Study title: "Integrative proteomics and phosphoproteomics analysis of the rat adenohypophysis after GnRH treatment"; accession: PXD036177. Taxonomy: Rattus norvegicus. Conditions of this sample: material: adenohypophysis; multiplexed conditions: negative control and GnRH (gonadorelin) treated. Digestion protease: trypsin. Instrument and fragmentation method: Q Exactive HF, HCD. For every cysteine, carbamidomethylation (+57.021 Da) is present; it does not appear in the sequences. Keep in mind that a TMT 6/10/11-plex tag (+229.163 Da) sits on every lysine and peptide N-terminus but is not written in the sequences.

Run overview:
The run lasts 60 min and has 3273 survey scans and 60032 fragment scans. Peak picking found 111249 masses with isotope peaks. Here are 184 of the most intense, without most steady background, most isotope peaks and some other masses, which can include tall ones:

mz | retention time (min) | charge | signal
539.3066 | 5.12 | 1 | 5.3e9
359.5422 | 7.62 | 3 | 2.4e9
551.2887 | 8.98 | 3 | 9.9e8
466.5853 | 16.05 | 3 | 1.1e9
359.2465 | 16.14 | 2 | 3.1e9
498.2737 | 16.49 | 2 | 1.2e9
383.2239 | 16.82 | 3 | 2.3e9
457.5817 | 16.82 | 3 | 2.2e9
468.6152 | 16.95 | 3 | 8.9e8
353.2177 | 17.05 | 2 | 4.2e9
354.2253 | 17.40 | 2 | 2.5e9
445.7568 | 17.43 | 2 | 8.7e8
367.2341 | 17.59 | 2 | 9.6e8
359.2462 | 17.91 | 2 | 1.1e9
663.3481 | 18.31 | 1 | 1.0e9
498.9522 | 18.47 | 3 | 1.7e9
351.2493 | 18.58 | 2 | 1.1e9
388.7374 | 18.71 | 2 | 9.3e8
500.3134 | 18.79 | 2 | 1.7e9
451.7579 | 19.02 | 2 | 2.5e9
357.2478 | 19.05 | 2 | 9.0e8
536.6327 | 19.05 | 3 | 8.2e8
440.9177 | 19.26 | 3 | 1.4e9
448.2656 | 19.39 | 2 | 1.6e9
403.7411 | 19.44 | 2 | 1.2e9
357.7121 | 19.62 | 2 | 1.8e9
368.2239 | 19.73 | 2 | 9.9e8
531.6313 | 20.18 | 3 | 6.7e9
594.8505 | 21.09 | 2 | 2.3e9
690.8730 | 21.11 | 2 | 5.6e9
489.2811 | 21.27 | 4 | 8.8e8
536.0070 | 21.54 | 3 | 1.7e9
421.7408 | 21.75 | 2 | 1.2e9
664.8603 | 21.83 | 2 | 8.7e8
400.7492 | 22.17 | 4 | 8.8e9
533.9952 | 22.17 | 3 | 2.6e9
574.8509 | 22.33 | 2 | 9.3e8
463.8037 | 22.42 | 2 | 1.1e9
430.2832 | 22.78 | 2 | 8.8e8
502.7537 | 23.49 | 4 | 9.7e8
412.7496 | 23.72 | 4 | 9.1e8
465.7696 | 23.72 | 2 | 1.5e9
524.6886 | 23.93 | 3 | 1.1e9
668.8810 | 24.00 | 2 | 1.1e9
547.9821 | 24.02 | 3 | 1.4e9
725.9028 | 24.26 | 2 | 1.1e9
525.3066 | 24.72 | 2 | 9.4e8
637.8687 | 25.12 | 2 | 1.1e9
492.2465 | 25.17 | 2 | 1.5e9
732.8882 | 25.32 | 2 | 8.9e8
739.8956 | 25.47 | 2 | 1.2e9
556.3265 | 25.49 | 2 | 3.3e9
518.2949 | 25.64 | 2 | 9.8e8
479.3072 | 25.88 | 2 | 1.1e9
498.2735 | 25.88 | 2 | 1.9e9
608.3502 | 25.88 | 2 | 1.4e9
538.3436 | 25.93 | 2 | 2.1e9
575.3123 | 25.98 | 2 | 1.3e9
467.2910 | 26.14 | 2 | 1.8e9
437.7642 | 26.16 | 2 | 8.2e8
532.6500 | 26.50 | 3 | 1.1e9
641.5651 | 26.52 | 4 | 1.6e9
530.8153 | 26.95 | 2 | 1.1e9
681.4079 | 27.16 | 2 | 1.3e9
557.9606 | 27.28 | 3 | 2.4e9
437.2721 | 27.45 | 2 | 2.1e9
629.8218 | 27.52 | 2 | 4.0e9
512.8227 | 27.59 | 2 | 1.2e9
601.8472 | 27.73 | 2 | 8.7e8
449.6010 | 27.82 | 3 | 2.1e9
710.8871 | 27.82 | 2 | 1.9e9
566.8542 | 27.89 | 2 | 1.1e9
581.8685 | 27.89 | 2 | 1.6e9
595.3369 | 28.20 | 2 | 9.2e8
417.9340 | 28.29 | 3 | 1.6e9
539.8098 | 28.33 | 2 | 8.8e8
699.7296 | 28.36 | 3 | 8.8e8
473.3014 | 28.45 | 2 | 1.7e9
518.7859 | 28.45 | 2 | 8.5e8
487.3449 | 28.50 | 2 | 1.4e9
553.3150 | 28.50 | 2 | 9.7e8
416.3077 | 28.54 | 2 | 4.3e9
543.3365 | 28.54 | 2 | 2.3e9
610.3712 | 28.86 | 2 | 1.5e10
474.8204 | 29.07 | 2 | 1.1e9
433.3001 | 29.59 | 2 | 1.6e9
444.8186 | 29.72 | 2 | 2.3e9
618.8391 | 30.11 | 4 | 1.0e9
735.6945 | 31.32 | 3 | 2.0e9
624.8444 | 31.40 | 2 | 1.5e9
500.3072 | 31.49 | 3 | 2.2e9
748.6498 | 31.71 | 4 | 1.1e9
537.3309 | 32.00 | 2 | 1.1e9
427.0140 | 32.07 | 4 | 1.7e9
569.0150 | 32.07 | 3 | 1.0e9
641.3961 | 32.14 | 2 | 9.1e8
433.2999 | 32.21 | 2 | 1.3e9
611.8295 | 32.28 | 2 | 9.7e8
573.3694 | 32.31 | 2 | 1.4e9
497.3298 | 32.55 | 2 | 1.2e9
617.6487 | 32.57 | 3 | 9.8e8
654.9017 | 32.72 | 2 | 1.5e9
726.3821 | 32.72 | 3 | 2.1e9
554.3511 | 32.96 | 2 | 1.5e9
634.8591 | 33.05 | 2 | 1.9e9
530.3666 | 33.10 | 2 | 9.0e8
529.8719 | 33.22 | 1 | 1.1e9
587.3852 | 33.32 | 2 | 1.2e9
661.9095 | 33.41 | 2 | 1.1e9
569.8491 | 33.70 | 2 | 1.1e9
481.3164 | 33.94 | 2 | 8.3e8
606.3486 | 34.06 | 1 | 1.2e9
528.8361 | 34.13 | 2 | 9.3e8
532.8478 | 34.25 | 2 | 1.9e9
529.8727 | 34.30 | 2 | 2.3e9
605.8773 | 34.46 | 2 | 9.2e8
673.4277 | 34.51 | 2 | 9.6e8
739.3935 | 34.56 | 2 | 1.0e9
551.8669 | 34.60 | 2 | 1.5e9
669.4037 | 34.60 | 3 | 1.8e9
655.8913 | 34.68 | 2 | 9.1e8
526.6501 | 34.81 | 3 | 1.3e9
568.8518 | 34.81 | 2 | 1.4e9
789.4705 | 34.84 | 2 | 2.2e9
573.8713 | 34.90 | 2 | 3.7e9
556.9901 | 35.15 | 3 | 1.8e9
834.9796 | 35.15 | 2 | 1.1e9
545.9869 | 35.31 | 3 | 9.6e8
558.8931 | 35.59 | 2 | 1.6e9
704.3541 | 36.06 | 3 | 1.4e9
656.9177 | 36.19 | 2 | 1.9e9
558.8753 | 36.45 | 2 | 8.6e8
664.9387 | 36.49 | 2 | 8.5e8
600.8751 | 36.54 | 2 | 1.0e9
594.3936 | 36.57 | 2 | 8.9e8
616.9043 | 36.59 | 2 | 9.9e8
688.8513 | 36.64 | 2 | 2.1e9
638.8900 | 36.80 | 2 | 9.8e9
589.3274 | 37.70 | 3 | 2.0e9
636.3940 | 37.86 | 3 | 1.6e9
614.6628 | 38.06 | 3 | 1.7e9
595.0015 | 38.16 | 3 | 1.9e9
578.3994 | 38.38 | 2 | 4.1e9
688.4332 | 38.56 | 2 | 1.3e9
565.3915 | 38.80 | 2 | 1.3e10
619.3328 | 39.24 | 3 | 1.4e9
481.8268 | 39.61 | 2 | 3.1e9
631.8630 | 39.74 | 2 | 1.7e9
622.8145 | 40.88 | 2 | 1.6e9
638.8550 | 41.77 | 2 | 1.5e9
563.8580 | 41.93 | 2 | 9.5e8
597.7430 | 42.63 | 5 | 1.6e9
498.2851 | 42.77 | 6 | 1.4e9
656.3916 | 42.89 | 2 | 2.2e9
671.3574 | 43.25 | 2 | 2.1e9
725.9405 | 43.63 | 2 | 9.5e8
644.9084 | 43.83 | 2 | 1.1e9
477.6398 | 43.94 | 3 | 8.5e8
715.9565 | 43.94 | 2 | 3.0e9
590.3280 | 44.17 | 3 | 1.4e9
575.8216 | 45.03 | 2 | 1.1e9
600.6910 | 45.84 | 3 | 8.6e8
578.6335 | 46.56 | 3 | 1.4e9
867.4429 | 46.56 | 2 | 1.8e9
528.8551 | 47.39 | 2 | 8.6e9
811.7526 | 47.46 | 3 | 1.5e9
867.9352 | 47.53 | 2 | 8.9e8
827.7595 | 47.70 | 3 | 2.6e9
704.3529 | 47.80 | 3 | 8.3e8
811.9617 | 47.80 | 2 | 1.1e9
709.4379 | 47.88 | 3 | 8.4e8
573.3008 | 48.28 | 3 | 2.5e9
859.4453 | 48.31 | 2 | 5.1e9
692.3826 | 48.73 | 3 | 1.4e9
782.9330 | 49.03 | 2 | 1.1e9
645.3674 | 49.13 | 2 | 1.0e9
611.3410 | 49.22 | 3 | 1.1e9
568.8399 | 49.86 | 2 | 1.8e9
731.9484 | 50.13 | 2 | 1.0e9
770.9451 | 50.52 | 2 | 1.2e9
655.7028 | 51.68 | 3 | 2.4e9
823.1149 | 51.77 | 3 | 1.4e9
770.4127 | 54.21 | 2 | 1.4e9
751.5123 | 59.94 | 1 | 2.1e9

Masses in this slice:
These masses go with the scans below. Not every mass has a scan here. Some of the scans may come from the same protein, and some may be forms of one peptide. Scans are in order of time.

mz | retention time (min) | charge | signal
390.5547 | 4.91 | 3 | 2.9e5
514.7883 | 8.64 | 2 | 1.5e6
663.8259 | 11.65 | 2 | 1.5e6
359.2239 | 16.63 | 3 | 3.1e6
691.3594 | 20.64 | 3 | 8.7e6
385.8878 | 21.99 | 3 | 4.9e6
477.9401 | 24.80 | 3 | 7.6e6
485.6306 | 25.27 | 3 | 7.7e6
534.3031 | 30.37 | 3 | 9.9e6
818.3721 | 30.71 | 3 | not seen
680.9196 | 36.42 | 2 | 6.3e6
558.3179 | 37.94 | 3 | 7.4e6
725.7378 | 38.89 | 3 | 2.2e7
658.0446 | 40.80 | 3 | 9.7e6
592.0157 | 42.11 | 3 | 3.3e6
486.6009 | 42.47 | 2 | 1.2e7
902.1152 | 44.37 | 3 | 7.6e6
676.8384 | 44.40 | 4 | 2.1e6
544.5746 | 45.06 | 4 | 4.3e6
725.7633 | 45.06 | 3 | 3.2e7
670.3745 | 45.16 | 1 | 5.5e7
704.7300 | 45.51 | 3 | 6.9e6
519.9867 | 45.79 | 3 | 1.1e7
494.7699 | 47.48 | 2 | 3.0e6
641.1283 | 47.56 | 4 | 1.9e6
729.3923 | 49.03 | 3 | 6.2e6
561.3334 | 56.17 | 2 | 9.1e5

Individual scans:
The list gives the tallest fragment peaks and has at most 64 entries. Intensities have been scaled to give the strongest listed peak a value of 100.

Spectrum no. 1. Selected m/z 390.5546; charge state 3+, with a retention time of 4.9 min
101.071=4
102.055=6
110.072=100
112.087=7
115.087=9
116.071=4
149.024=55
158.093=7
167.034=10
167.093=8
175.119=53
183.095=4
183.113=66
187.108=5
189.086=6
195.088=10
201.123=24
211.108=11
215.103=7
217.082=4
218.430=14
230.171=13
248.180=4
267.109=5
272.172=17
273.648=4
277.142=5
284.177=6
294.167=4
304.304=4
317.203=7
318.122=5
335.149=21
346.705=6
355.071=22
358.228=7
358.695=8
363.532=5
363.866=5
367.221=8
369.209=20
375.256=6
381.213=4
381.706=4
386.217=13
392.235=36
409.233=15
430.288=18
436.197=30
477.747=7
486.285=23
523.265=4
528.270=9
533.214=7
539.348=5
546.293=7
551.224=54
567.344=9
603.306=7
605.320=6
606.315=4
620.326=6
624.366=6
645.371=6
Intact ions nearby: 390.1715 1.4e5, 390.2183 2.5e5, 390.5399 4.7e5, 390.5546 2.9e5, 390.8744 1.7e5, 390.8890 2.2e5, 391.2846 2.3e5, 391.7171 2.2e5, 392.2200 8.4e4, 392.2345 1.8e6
Fragment annotation: {"y1": 175.119, "y2": 272.172, "y3": 409.233, "y4": 546.293, "y4^2": 273.648, "y5": 603.306, "b1": 317.203, "b2": 430.288, "b3": 567.344, "b3^2": 284.177, "b4": 624.366, "b5^2": 381.213, "y1-17": 158.093, "a3": 539.348, "immonium H": 110.072, "immonium R-17": 112.087, "cleaved tag": 230.171}
Ranked matches:
1. SLHGHHPR	very high, 99%
Protein: RBR-type E3 ubiquitin transferase (Rnf31, E9PU29)

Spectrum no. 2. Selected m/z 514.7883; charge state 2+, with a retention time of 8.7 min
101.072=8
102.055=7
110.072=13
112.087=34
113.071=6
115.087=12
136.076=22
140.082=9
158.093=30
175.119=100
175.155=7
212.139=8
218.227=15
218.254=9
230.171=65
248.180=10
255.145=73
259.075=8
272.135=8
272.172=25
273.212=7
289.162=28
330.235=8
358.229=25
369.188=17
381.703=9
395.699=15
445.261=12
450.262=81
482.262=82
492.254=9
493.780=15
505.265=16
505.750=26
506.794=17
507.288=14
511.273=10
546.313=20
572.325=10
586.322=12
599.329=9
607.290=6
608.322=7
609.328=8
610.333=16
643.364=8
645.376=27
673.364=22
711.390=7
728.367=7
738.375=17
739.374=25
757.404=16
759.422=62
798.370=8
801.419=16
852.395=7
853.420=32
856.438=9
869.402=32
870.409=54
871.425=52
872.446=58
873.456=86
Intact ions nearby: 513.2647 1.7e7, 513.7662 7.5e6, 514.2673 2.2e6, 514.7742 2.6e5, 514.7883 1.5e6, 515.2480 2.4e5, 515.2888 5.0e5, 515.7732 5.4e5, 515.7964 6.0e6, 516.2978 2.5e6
Fragment annotation: {"y1": 175.119, "y2": 272.172, "y6": 599.329, "y7": 728.367, "b4": 572.325, "b5": 643.364, "b6": 757.404, "y1-17": 158.093, "y2-17": 255.145, "y3-17": 369.188, "a1": 273.212, "immonium E": 102.055, "immonium R-17": 112.087, "cleaved tag": 230.171}
Ranked matches:
1. AEAAANPR	very high, 99%
Protein: Coiled-coil domain-containing protein 8 (Ccdc8, P62521)

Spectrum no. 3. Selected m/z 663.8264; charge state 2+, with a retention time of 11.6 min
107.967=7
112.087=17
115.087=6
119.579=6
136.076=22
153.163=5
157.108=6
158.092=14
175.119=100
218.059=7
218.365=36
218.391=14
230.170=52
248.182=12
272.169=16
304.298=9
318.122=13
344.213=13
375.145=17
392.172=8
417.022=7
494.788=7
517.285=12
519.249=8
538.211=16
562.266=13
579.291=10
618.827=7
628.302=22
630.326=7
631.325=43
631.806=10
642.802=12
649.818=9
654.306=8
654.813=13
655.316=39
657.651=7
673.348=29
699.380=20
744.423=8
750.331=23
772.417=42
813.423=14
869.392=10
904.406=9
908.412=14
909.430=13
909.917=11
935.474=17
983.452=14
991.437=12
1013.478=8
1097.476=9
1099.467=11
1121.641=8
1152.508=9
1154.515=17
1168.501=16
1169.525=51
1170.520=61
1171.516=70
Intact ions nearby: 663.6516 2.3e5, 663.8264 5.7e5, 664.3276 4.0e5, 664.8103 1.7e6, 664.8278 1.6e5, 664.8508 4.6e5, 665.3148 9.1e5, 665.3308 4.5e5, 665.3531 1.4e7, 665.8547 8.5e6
Fragment annotation: {"y1": 175.119, "y3": 392.172, "y5": 654.306, "y7": 869.392, "y8": 983.452, "b1": 344.213, "b4": 673.348, "b5": 772.417, "b6": 935.474, "y1-18": 157.108, "y1-17": 158.092, "y2-17": 318.122, "y3-17": 375.145, "y4-17": 538.211, "a5": 744.423, "parent-18^2": 654.813, "parent-17^2": 655.316, "immonium R-17": 112.087, "immonium Y": 136.076, "cleaved tag": 230.170}
Ranked matches:
1. NNSQVYGCR	very high, 99%
Protein: Peroxisomal acyl-coenzyme A oxidase 3 (Acox3, Q63448)

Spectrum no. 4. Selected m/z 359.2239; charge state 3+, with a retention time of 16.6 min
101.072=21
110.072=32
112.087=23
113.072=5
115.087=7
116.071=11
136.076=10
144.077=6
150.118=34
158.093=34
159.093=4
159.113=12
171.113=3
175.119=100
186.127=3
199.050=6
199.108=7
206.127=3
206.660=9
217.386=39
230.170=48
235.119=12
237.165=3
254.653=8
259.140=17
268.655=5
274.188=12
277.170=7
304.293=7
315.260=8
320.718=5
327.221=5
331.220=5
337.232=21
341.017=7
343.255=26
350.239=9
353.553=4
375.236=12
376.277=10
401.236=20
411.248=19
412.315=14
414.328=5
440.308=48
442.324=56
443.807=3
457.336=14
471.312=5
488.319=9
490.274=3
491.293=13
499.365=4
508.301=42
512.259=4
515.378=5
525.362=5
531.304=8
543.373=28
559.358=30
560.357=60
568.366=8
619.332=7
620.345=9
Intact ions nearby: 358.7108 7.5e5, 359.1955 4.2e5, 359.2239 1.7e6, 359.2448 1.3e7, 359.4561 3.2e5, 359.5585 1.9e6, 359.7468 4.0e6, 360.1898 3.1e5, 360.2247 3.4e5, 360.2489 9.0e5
Fragment annotation: {"y1": 175.119, "y2": 274.188, "y3": 411.248, "y3^2": 206.127, "y4": 508.301, "y4^2": 254.653, "b1": 327.221, "b2": 440.308, "b3": 568.366, "y1-17": 158.093, "y5-17": 619.332, "a2": 412.315, "immonium Q": 101.072, "immonium H": 110.072, "immonium R-17": 112.087, "cleaved tag": 230.170}
Ranked matches:
1. PLQPHVR	moderate, 80%

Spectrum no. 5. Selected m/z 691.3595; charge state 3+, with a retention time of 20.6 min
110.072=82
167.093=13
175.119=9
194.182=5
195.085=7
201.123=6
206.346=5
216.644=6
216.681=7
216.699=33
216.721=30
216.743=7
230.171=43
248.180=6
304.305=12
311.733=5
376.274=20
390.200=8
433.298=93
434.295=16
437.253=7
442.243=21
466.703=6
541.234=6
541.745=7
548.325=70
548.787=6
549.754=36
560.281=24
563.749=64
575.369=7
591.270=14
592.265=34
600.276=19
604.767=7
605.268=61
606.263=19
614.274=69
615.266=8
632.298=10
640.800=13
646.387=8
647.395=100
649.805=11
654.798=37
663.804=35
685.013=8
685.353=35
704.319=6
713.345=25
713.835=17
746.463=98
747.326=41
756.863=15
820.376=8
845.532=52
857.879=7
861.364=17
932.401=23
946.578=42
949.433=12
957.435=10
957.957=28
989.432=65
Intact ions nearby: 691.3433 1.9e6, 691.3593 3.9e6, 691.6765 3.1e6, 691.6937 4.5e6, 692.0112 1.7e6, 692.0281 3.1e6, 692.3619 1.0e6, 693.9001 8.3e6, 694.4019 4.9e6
Fragment annotation: {"y1": 376.274, "y2": 433.298, "y3": 548.325, "y4": 647.395, "y5": 746.463, "y6": 845.532, "y7": 946.578, "b1": 390.200, "b4": 632.298, "b5": 747.326, "b6": 861.364, "b7": 932.401, "b8": 989.432, "b9^2": 563.749, "b10^2": 614.274, "b11^2": 663.804, "b12^2": 713.345, "b14^2": 820.376, "b4-17": 615.266, "b10-18^2": 605.268, "b11-18^2": 654.798, "parent-18^3": 685.353, "internal TV": 201.123, "internal HTVV": 437.253, "immonium H": 110.072, "cleaved tag": 230.171}
Ranked matches:
1. CQGGN(+0.98)NAGHTVVVDGK	high, 95%
Protein: Adenylosuccinate synthetase (Adss1, A0A8I6G9X7)

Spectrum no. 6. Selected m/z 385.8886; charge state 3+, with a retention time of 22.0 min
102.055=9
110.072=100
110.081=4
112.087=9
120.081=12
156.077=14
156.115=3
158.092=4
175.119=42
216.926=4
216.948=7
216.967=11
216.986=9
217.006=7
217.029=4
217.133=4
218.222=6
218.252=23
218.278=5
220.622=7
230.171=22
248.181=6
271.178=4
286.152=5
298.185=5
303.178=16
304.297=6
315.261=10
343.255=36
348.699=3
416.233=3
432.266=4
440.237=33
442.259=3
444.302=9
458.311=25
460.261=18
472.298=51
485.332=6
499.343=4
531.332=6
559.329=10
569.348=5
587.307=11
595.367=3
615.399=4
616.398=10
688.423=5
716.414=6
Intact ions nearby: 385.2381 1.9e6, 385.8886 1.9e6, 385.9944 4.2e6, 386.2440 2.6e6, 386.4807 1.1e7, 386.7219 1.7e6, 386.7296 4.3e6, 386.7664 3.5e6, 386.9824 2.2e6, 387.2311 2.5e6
Fragment annotation: {"y1": 175.119, "y2": 303.178, "y3": 440.237, "y3^2": 220.622, "y4": 587.307, "b1": 343.255, "b2": 472.298, "b3": 569.348, "b4": 716.414, "y1-17": 158.092, "y2-17": 286.152, "a1": 315.261, "a2": 444.302, "a4": 688.423, "immonium E": 102.055, "immonium H": 110.072, "immonium R-17": 112.087, "immonium F": 120.081, "cleaved tag": 230.171}
Ranked matches:
1. LEPFHQR	very high, 99%
Protein: RBR-type E3 ubiquitin transferase (Rnf31, E9PU29)

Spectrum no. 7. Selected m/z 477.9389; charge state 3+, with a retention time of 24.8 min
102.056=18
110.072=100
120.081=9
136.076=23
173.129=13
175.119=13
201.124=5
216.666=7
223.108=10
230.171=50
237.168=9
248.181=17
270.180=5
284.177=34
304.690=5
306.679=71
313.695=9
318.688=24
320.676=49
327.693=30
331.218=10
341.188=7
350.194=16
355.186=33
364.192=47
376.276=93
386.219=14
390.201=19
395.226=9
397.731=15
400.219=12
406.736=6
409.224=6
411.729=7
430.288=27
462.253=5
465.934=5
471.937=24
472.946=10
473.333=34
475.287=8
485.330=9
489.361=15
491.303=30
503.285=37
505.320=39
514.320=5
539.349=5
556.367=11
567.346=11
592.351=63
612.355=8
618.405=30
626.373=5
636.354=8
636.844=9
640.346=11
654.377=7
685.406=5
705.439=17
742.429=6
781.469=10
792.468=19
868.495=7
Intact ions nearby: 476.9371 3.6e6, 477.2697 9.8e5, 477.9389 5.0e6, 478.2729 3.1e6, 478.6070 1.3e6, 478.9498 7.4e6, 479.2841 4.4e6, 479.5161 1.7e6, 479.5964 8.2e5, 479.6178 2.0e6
Fragment annotation: {"y1": 376.276, "y2": 491.303, "y3": 592.351, "y4": 705.439, "y5": 792.468, "b1": 390.201, "b2": 503.285, "b3": 640.346, "b3^2": 320.676, "b4^2": 364.192, "b4-18^2": 355.186, "b5-18^2": 411.729, "b6-18^2": 462.253, "a2": 475.287, "a3": 612.355, "parent-18^3": 471.937, "internal SL-28": 173.129, "internal SL": 201.124, "immonium H": 110.072, "cleaved tag": 230.171}
Ranked matches:
1. CLHSLTDK	very high, 99%
Protein: Symplekin scaffold protein (Sympk, A0A0G2K1E5)
Probably co-isolated: LAAAEGSEPK, charge 3, m/z 477.61; its peaks: y2 473.333, b3 485.330, b4 556.367, b5 685.406, b6 742.429

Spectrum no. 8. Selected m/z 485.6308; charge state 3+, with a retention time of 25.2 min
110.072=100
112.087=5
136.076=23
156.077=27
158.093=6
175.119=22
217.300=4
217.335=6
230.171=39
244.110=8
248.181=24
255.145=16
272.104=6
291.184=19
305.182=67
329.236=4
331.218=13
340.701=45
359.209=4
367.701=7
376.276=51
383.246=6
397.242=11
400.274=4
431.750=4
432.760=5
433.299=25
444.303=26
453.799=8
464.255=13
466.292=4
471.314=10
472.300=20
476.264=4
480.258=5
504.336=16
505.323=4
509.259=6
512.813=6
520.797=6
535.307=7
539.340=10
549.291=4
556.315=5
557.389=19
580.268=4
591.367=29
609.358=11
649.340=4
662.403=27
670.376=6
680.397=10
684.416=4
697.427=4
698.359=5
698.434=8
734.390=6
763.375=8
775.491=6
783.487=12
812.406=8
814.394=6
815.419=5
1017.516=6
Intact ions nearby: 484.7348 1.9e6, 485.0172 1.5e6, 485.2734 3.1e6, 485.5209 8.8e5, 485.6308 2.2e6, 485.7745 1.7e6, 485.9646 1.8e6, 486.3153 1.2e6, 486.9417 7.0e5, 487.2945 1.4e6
Fragment annotation: {"y1": 376.276, "y2": 433.299, "y3": 504.336, "y4": 591.367, "y5": 662.403, "y6": 775.491, "b1": 359.209, "b2": 472.300, "b3": 609.358, "b3^2": 305.182, "b4": 680.397, "b4^2": 340.701, "b5^2": 397.242, "b6^2": 432.760, "a1": 331.218, "a2": 444.303, "immonium H": 110.072, "cleaved tag": 230.171}
Ranked matches:
1. EIHALASAGK	very high, 99%
Protein: Peroxisomal acyl-coenzyme A oxidase 3 (Acox3, Q63448)

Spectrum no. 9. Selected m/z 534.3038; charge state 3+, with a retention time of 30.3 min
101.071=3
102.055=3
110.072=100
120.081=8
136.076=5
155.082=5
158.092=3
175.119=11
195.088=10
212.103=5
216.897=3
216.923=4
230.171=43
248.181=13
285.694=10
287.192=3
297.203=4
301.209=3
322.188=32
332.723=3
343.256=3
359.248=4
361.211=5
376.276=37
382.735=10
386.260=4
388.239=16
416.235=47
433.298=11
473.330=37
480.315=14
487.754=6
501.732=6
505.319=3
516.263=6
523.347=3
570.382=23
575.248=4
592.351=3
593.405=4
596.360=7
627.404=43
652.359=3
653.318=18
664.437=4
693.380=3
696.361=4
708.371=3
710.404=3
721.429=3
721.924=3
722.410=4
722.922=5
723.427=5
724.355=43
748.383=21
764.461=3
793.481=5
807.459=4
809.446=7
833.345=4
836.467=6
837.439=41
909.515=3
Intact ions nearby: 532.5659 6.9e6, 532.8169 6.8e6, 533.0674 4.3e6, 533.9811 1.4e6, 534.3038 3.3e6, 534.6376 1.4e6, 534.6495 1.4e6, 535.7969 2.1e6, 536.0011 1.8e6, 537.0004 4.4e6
Fragment annotation: {"y1": 376.276, "y2": 473.330, "y3": 570.382, "y3^2": 285.694, "y4": 627.404, "y5": 764.461, "y5^2": 382.735, "b1": 361.211, "b3": 653.318, "b4": 724.355, "b5": 837.439, "b6^2": 487.754, "b7^2": 516.263, "y1-17": 359.248, "a4": 696.361, "a5": 809.446, "internal GP": 155.082, "internal HG": 195.088, "internal ALH": 322.188, "immonium E": 102.055, "immonium H": 110.072, "immonium Y": 136.076, "cleaved tag": 230.171}
Ranked matches:
1. MYEALHGPPK	very high, 99%
Protein: Adenylosuccinate synthetase (Adss1, A0A8I6G9X7)

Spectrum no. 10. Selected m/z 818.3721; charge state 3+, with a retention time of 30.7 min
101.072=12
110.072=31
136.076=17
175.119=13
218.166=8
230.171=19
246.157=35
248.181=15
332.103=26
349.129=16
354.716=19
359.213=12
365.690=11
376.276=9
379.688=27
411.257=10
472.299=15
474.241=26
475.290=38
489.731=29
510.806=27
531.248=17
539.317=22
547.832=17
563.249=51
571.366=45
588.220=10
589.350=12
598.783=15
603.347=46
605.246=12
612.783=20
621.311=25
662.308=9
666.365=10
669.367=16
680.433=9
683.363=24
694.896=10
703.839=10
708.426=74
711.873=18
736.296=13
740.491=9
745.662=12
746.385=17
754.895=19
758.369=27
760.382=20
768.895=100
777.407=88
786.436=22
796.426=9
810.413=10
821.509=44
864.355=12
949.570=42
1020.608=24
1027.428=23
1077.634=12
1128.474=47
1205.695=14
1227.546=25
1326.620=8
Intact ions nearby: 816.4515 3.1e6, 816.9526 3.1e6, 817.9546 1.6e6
Fragment annotation: {"y1": 175.119, "y2": 246.157, "y8": 1027.428, "y9": 1128.474, "y10": 1227.546, "y11": 1326.620, "b1": 359.213, "b2": 474.241, "b3": 621.311, "b4": 758.369, "b4^2": 379.688, "b6^2": 489.731, "b7^2": 563.249, "b8^2": 612.783, "b10-18^2": 703.839, "immonium Q": 101.072, "immonium H": 110.072, "immonium Y": 136.076, "cleaved tag": 230.171}
Ranked matches:
1. EDFHYGM(+15.99)VVTYQCNTDAR isolated at M+2	very high, 99%
Protein: Complement component receptor 1-like protein (Cr1l, Q63135)

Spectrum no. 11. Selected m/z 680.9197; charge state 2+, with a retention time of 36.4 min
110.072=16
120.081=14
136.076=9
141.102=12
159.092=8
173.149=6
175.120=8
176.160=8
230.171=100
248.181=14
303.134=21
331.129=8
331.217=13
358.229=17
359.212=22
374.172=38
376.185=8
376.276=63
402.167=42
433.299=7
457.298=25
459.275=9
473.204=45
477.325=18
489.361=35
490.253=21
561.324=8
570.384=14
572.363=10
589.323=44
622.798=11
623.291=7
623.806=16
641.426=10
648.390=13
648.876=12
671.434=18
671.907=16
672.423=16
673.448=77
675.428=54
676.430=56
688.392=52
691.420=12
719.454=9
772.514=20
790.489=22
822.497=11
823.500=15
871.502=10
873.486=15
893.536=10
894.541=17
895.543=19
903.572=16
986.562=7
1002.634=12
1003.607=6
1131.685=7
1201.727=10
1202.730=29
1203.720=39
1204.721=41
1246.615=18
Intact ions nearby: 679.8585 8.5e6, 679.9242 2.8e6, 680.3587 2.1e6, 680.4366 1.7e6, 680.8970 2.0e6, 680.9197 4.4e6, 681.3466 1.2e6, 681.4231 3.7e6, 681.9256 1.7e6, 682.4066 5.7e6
Fragment annotation: {"y1": 376.276, "y2": 477.325, "y4": 673.448, "y5": 772.514, "b1": 359.212, "b2": 490.253, "b3": 589.323, "b4": 688.392, "a1": 331.217, "a3": 561.324, "parent-18^2": 671.907, "cleaved tag": 230.171}
Ranked matches:
1. EMVVPVTK	very high, 99%
Protein: Echinoderm microtubule-associated protein-like 1 (Eml1, Q4V8C3)
Probably co-isolated: GAVIATELK, charge 2, m/z 680.44; its peaks: b2 358.229, b3 457.298, y2 489.361, b4 570.384, y4 719.454, y5 790.489, y6 903.572

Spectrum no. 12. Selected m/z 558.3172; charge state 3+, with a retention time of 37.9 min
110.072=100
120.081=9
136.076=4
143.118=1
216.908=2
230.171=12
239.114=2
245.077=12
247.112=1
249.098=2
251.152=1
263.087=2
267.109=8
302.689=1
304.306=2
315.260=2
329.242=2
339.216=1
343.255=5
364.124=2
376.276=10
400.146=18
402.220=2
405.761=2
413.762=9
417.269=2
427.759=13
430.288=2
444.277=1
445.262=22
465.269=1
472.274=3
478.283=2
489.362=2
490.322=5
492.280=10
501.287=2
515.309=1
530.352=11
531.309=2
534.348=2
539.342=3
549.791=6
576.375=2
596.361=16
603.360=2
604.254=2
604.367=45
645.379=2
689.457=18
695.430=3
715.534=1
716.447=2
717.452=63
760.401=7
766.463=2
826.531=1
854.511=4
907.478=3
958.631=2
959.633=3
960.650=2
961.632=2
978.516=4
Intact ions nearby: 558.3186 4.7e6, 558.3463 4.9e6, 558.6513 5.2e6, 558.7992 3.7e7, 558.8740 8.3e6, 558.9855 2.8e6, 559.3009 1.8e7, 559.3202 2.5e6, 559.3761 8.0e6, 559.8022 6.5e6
Fragment annotation: {"y1": 376.276, "y2": 539.342, "y3": 596.361, "y4": 695.430, "y5": 766.463, "b1": 329.242, "b2": 430.288, "b4": 645.379, "b5": 760.401, "b6": 907.478, "b7": 978.516, "y8-17^2": 549.791, "a3": 530.352, "immonium F": 120.081, "immonium Y": 136.076, "cleaved tag": 230.171}
Ranked matches:
1. VTQSN(+0.98)FAVGYK	very high, 98%
Protein: Non-selective voltage-gated ion channel VDAC1 (Vdac1, Q9Z2L0)

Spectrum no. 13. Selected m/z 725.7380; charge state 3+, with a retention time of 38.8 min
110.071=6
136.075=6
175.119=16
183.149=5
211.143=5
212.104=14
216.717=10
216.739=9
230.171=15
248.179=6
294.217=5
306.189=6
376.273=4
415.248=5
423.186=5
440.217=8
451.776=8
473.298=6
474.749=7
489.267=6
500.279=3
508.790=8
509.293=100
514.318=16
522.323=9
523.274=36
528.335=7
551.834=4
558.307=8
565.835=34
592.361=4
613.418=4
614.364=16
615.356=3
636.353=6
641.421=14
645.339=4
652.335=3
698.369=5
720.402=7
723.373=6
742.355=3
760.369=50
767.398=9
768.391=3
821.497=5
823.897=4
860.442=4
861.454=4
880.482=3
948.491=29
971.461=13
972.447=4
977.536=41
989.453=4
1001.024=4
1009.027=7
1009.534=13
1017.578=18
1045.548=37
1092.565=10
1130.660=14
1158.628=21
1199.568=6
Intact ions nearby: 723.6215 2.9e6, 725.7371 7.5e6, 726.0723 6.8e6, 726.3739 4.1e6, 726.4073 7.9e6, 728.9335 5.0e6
Fragment annotation: {"y1": 175.119, "y5": 652.335, "y6": 723.373, "y8": 948.491, "y8^2": 474.749, "y9": 1045.548, "y9^2": 523.274, "y10": 1158.628, "b1^2": 294.217, "b3^2": 451.776, "b4": 1017.578, "b4^2": 509.293, "b5": 1130.660, "b5^2": 565.835, "b6^2": 614.364, "internal LP-28": 183.149, "internal LP": 211.143, "immonium Y": 136.075, "cleaved tag": 230.171}
Ranked matches:
1. KWEDLPPQAQSYVR	very high, 99%
Protein: Adenylosuccinate synthetase (Adss1, A0A8I6G9X7)

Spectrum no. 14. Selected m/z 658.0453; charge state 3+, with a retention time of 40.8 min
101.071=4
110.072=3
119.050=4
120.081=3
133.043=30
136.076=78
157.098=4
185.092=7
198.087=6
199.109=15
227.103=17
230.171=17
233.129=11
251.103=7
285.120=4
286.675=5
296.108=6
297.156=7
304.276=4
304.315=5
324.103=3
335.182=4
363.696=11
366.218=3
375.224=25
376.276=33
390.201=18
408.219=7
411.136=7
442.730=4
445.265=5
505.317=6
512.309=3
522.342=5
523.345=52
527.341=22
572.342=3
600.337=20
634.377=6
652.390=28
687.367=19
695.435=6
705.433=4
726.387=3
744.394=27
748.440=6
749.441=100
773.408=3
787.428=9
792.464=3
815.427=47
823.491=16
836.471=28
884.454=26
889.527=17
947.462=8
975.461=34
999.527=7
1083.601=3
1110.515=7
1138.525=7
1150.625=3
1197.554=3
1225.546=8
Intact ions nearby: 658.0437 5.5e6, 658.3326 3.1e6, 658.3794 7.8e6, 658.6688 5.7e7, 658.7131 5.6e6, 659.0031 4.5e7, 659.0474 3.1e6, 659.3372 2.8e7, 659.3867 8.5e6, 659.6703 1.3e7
Fragment annotation: {"y1": 376.276, "y2": 505.317, "y4": 705.433, "y5": 792.464, "y6": 889.527, "y6^2": 445.265, "b3": 527.341, "b5": 695.435, "b6": 823.491, "b8": 1083.601, "internal PAQ": 297.156, "immonium Q": 101.071, "immonium Y": 136.076, "cleaved tag": 230.171}
Ranked matches:
1. SPIPAQPYPSSLEK	very high, 99%
Protein: RBR-type E3 ubiquitin transferase (Rnf31, E9PU29)
Probably co-isolated: CPLSGACYSPEFK, charge 3, m/z 658.67; its peaks: y2 523.345, b3 600.337, y3 652.390, b4 687.367, b5 744.394, y4 749.441, b6 815.427, y5 836.471, b7 975.461, b8 1138.525

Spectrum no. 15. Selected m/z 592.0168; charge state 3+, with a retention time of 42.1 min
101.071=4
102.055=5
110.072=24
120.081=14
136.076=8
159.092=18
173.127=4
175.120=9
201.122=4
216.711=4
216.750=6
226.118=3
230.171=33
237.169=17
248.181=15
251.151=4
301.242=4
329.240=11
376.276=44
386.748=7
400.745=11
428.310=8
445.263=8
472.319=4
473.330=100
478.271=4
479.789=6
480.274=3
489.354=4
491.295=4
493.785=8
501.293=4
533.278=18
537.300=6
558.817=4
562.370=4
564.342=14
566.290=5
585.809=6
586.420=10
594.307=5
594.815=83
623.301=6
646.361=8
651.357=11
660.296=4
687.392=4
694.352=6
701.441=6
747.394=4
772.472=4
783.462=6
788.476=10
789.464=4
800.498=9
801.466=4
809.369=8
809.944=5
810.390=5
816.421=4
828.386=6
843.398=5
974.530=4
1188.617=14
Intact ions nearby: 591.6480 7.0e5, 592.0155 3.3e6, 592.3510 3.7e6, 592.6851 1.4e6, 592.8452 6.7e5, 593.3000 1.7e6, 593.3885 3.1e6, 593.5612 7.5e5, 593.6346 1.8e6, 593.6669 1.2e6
Fragment annotation: {"y1": 376.276, "y2": 473.330, "y2^2": 237.169, "y3": 586.420, "y4": 701.441, "y5": 788.476, "b2": 501.293, "b2^2": 251.151, "b4": 687.392, "b5^2": 400.745, "b6^2": 493.785, "b7^2": 537.300, "b8": 1188.617, "b8^2": 594.815, "b9^2": 651.357, "b5-17": 783.462, "b8-18^2": 585.809, "immonium W": 159.092, "cleaved tag": 230.171}
Ranked matches:
1. RDSVLWSDIPK	very high, 99%
Protein: Peroxisomal acyl-coenzyme A oxidase 3 (Acox3, Q63448)

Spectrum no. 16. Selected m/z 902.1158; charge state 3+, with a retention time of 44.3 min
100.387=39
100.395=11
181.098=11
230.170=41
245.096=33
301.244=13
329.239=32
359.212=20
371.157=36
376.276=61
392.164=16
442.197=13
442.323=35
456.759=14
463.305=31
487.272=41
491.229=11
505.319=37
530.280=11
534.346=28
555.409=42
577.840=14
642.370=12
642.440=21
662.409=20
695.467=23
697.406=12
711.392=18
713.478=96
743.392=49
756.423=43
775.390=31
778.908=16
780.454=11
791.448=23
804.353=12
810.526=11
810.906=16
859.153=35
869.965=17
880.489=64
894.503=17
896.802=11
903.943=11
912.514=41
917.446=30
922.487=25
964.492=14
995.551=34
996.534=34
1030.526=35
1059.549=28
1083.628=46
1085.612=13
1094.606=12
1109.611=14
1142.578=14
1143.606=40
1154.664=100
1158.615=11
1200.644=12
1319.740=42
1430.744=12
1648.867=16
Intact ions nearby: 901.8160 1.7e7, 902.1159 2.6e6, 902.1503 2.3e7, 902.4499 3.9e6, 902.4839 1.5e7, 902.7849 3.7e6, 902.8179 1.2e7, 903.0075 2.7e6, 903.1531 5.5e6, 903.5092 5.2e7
Fragment annotation: {"y1": 376.276, "y2": 463.305, "y3": 534.346, "y4": 662.409, "y5": 791.448, "y6": 922.487, "y8": 1142.578, "b6": 804.353, "b7": 917.446, "b8": 1030.526, "b9": 1143.606, "b10": 1200.644, "cleaved tag": 230.170}
Ranked matches:
1. DEGEGSLLLGSM(+15.99)QGYMEQASK	very high, 99%
Protein: Apolipoprotein C-III (Apoc3, P06759)

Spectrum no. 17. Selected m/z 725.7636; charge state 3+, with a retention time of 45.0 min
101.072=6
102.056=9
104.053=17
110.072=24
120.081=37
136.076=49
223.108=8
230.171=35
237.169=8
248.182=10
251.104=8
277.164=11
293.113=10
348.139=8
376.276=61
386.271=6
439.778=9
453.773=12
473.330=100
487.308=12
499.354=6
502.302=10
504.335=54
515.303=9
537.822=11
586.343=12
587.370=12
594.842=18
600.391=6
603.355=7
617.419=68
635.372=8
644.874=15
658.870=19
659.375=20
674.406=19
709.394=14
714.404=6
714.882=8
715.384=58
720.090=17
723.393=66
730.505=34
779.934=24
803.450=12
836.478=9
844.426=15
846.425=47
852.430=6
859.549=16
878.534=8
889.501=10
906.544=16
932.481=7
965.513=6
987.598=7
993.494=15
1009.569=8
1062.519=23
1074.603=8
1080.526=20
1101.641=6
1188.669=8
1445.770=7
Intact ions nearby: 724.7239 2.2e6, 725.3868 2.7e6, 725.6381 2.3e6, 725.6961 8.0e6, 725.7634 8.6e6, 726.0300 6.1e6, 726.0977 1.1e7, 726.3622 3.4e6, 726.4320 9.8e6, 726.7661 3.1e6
Fragment annotation: {"y1": 376.276, "y2": 504.335, "y3": 617.419, "y4": 730.505, "y5": 859.549, "y6": 987.598, "y7": 1101.641, "y9^2": 635.372, "b1": 386.271, "b2": 499.354, "b5": 906.544, "b5^2": 453.773, "b6^2": 502.302, "b7^2": 537.822, "b8": 1188.669, "b8^2": 594.842, "b9^2": 658.870, "b10": 1445.770, "b10^2": 723.393, "b11^2": 779.934, "b12^2": 836.478, "y2-17": 487.308, "y3-17": 600.391, "b5-17": 889.501, "b10-17^2": 714.882, "parent-17^3": 720.090, "immonium Q": 101.072, "immonium E": 102.056, "immonium F": 120.081, "immonium Y": 136.076, "cleaved tag": 230.171, "b9^2+i": 659.375}
Ranked matches:
1. RIPYFPANQEILQK	very high, 99%
Protein: Adenylosuccinate synthetase (Adss1, A0A8I6G9X7)
Probably co-isolated: GEVAEMFSYEESNPK, charge 3, m/z 725.70; its peaks: y2 473.330, b3 515.303, b4 586.343, y3 587.370, y4 674.406, b5 715.384, y5 803.450, b6 846.425, b7 993.494, b8 1080.526

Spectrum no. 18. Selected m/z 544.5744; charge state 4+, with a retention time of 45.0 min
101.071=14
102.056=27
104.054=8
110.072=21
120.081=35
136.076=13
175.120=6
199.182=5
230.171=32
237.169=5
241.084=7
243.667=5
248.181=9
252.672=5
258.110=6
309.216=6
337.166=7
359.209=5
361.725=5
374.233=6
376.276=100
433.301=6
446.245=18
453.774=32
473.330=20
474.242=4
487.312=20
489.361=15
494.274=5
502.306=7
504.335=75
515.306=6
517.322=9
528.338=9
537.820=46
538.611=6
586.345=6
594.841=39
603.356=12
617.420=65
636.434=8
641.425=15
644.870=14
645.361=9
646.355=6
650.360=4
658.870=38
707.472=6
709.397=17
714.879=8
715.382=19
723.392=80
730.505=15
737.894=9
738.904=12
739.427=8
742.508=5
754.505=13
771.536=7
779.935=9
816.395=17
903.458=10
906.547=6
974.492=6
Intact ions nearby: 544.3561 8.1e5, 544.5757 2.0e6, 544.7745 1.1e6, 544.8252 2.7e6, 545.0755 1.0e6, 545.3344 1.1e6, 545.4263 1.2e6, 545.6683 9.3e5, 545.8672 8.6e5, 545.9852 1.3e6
Same neutral mass as scan 17, in a different charge state and at about the same time. Shared peaks include that scan's b8^2, b9^2, b10^2, b11^2, y1, y2, y3 and y4.
Fragment annotation: {"y1": 376.276, "y2": 504.335, "y2^2": 252.672, "y3": 617.420, "y3^2": 309.216, "y4": 730.505, "b5": 906.547, "b5^2": 453.774, "b6^2": 502.306, "b7^2": 537.820, "b8^2": 594.841, "b9^2": 658.870, "b10^2": 723.392, "b11^2": 779.935, "y2-17": 487.312, "b9-17^2": 650.360, "b10-17^2": 714.879, "internal QE": 258.110, "immonium Q": 101.071, "immonium E": 102.056, "immonium F": 120.081, "immonium Y": 136.076, "cleaved tag": 230.171}
Ranked matches:
1. RIPYFPANQEILQK	very high, 99%
Protein: Adenylosuccinate synthetase (Adss1, A0A8I6G9X7)

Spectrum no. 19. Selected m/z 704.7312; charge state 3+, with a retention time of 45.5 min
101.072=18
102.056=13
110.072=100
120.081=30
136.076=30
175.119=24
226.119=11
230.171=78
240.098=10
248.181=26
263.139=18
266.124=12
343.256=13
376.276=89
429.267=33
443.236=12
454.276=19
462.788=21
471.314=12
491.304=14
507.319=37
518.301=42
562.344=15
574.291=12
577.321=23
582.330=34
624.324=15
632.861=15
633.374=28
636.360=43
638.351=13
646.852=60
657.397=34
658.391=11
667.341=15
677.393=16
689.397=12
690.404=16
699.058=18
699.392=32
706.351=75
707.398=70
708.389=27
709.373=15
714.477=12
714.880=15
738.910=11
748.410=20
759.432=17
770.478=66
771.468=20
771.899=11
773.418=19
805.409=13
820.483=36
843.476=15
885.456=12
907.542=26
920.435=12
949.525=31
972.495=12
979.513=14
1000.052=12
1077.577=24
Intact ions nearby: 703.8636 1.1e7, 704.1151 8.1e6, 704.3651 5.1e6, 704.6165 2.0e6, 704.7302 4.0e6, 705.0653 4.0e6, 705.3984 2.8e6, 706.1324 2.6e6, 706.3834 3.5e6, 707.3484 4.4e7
Fragment annotation: {"y1": 376.276, "y2": 507.319, "y3": 636.360, "y4": 707.398, "y5": 820.483, "y6": 949.525, "y7": 1077.577, "y12^2": 885.456, "b1": 343.256, "b2": 471.314, "b3": 657.397, "b4": 770.478, "b5": 907.542, "b5^2": 454.276, "b6^2": 518.301, "b7^2": 582.330, "b8^2": 646.852, "b10^2": 738.910, "y4-18": 689.397, "parent-17^3": 699.058, "internal HQ": 266.124, "immonium Q": 101.072, "immonium E": 102.056, "immonium H": 110.072, "cleaved tag": 230.171, "parent-17^3+i": 699.392}
Ranked matches:
1. LQWLHQQELAEMK	very high, 99%
Protein: Zinc finger, MYND-type containing 8 (Zmynd8, A0A8I5XZV4)

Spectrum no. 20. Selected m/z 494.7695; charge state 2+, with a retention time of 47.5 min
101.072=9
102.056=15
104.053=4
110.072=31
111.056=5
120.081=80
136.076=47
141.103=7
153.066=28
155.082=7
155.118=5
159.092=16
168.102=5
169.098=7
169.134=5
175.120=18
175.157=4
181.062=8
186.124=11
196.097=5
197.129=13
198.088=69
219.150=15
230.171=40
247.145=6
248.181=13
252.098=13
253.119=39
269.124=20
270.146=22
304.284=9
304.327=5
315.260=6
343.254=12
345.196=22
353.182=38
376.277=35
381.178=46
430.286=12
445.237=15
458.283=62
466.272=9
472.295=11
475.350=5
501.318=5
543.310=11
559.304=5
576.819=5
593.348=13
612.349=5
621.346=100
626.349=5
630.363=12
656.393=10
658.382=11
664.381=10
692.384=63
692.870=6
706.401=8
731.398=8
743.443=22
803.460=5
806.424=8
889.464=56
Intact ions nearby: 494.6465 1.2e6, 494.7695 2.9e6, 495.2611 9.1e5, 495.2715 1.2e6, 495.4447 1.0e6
Fragment annotation: nothing assigned
Ranked matches: none found

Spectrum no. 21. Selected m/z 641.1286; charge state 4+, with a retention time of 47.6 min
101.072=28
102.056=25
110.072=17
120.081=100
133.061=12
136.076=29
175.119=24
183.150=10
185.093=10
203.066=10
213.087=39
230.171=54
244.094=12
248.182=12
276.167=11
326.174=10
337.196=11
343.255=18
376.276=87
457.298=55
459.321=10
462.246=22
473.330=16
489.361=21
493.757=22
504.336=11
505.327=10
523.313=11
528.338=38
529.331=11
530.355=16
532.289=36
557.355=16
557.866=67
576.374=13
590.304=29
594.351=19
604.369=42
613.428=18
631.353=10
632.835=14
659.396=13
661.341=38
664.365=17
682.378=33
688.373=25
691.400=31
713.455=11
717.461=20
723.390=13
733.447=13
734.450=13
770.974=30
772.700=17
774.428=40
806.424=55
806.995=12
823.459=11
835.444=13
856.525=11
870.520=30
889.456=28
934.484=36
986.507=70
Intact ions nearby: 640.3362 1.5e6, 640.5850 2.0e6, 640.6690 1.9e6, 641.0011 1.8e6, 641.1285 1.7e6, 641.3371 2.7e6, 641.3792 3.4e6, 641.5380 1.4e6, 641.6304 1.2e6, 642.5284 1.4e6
Fragment annotation: {"y1": 376.276, "y2": 523.313, "y3": 594.351, "y4": 723.390, "b1": 343.255, "b6^2": 557.866, "b9^2": 713.455, "b10^2": 770.974, "b12^2": 870.520, "y3-64": 530.355, "y4-64": 659.396, "immonium Q": 101.072, "immonium E": 102.056, "cleaved tag": 230.171}
Ranked matches:
1. LSDVLKPLTDAQVEAM(+15.99)K	very high, 99%
Protein: Symplekin scaffold protein (Sympk, A0A0G2K1E5)
Probably co-isolated: LNFSDQPDLAQWTR, charge 3, m/z 640.67; its peaks: y1 175.119, y2 276.167, b2 457.298, y3 462.246, y4 590.304, b3 604.369, y5 661.341, b4 691.400, y6 774.428, b5 806.424, y7 889.456, b6 934.484, y8 986.507

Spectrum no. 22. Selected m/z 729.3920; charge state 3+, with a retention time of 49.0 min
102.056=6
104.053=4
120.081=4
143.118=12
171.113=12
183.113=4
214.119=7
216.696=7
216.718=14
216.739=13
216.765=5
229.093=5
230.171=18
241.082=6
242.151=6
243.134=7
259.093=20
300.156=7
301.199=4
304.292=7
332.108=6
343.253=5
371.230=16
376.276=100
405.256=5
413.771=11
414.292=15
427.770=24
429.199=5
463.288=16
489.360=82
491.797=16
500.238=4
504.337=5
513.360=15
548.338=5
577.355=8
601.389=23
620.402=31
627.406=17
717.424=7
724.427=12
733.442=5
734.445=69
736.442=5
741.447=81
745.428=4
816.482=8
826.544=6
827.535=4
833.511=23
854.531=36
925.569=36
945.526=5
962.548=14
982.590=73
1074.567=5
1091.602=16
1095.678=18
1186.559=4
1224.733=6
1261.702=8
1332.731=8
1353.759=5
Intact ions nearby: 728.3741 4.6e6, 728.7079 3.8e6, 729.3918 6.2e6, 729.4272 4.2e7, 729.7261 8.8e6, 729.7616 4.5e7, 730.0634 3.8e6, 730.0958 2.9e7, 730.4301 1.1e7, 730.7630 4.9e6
Fragment annotation: {"y1": 376.276, "y2": 504.337, "y3": 601.389, "y3^2": 301.199, "y5": 816.482, "b3": 577.355, "b4": 724.427, "y7-18": 982.590, "y7-18^2": 491.797, "internal DAL": 300.156, "internal SED": 332.108, "internal EDAL": 429.199, "immonium E": 102.056, "immonium M": 104.053, "immonium F": 120.081, "cleaved tag": 230.171}
Ranked matches:
1. SFIFMSEDALTNPQK	very high, 99%
Protein: ARB2 cotranscriptional regulator A (Arb2a, A0A1W2Q630)
Probably co-isolated: LAVNNIAGIEEVNMIK, charge 3, m/z 729.43; its peaks: b2 414.292, y2 489.360, b3 513.360, y3 620.402, b4 627.406, y4 734.445, b5 741.447, y5 833.511, b6 854.531, b7 925.569, y7 1091.602, b9 1095.678, y9 1261.702, b11 1353.759

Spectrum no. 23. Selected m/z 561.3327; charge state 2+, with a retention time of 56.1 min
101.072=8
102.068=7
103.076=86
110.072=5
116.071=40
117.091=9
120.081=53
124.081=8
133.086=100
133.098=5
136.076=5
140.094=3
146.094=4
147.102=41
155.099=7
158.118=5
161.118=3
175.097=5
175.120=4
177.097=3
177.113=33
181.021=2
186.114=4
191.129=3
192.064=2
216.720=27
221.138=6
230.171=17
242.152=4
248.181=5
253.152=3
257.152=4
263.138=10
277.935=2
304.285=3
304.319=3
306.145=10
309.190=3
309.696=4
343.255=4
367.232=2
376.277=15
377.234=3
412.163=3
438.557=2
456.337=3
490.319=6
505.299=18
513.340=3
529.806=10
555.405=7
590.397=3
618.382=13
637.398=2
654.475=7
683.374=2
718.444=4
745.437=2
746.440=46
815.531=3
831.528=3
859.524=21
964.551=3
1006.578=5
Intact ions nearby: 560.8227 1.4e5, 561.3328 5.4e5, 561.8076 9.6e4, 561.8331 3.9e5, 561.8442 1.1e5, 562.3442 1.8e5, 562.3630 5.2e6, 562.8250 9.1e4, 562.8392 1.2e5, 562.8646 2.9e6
Fragment annotation: {"y1": 116.071, "y2": 263.138, "y6": 745.437, "b1": 377.234, "b2": 505.299, "b3": 618.382, "b4": 746.440, "b5": 859.524, "b6": 1006.578, "a3": 590.397, "a4": 718.444, "a5": 831.528, "immonium Q": 101.072, "immonium F": 120.081, "cleaved tag": 230.171}
Ranked matches:
1. FQLQLFP	high, 95%
Protein: TBC1 domain family member 20 (Tbc1d20, F7EVY6)

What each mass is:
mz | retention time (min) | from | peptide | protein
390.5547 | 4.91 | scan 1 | SLHGHHPR | Rnf31
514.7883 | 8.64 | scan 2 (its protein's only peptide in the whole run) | AEAAANPR | Ccdc8 (rests on one peptide)
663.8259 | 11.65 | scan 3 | NNSQVYGCR | Acox3
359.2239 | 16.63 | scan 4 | PLQPHVR (uncertain) | -
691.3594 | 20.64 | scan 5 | CQGGN(+0.98)NAGHTVVVDGK | Adss1
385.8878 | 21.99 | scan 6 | LEPFHQR | Rnf31
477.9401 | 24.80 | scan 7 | CLHSLTDK | Sympk
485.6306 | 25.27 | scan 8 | EIHALASAGK | Acox3
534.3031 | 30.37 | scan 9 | MYEALHGPPK | Adss1
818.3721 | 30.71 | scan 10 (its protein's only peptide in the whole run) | EDFHYGM(+15.99)VVTYQCNTDAR isolated at M+2 | Cr1l (rests on one peptide)
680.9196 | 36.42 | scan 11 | EMVVPVTK | Eml1
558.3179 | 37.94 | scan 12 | VTQSN(+0.98)FAVGYK | Vdac1
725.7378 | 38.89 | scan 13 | KWEDLPPQAQSYVR | Adss1
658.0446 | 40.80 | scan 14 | SPIPAQPYPSSLEK | Rnf31
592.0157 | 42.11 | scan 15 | RDSVLWSDIPK | Acox3
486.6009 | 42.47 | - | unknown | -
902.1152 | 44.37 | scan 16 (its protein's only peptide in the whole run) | DEGEGSLLLGSM(+15.99)QGYMEQASK | Apoc3 (rests on one peptide)
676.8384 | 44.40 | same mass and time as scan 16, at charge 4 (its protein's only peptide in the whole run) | DEGEGSLLLGSM(+15.99)QGYMEQASK | Apoc3 (rests on one peptide)
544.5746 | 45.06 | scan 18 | RIPYFPANQEILQK | Adss1
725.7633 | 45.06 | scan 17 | RIPYFPANQEILQK | Adss1
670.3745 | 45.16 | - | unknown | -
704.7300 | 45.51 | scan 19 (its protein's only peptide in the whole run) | LQWLHQQELAEMK | Zmynd8 (rests on one peptide)
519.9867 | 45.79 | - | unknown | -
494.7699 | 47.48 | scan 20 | unknown | -
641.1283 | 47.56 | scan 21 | LSDVLKPLTDAQVEAM(+15.99)K | Sympk
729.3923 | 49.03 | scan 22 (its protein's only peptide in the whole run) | SFIFMSEDALTNPQK | Arb2a (rests on one peptide)
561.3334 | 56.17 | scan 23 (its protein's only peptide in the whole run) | FQLQLFP | Tbc1d20 (rests on one peptide)

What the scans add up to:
- Scans 1, 6 and 14: 3 peptides of RBR-type E3 ubiquitin transferase (Rnf31, E9PU29). These scans cover residues 431-444, 607-613 and 911-918 of its 1062 residues.
- Scans 3, 8 and 15: 3 peptides of Peroxisomal acyl-coenzyme A oxidase 3 (Acox3, Q63448). These scans cover residues 8-18, 399-408 and 548-556 of its 700 residues.
- Scans 5, 9, 13, 17 and 18: 4 peptides of Adenylosuccinate synthetase (Adss1, A0A8I6G9X7). These scans cover residues 63-78, 218-227, 364-377 and 397-410 of its 460 residues.
- Scans 7 and 21: 2 peptides of Symplekin scaffold protein (Sympk, A0A0G2K1E5). These scans cover residues 664-680 and 977-984 of its 1398 residues.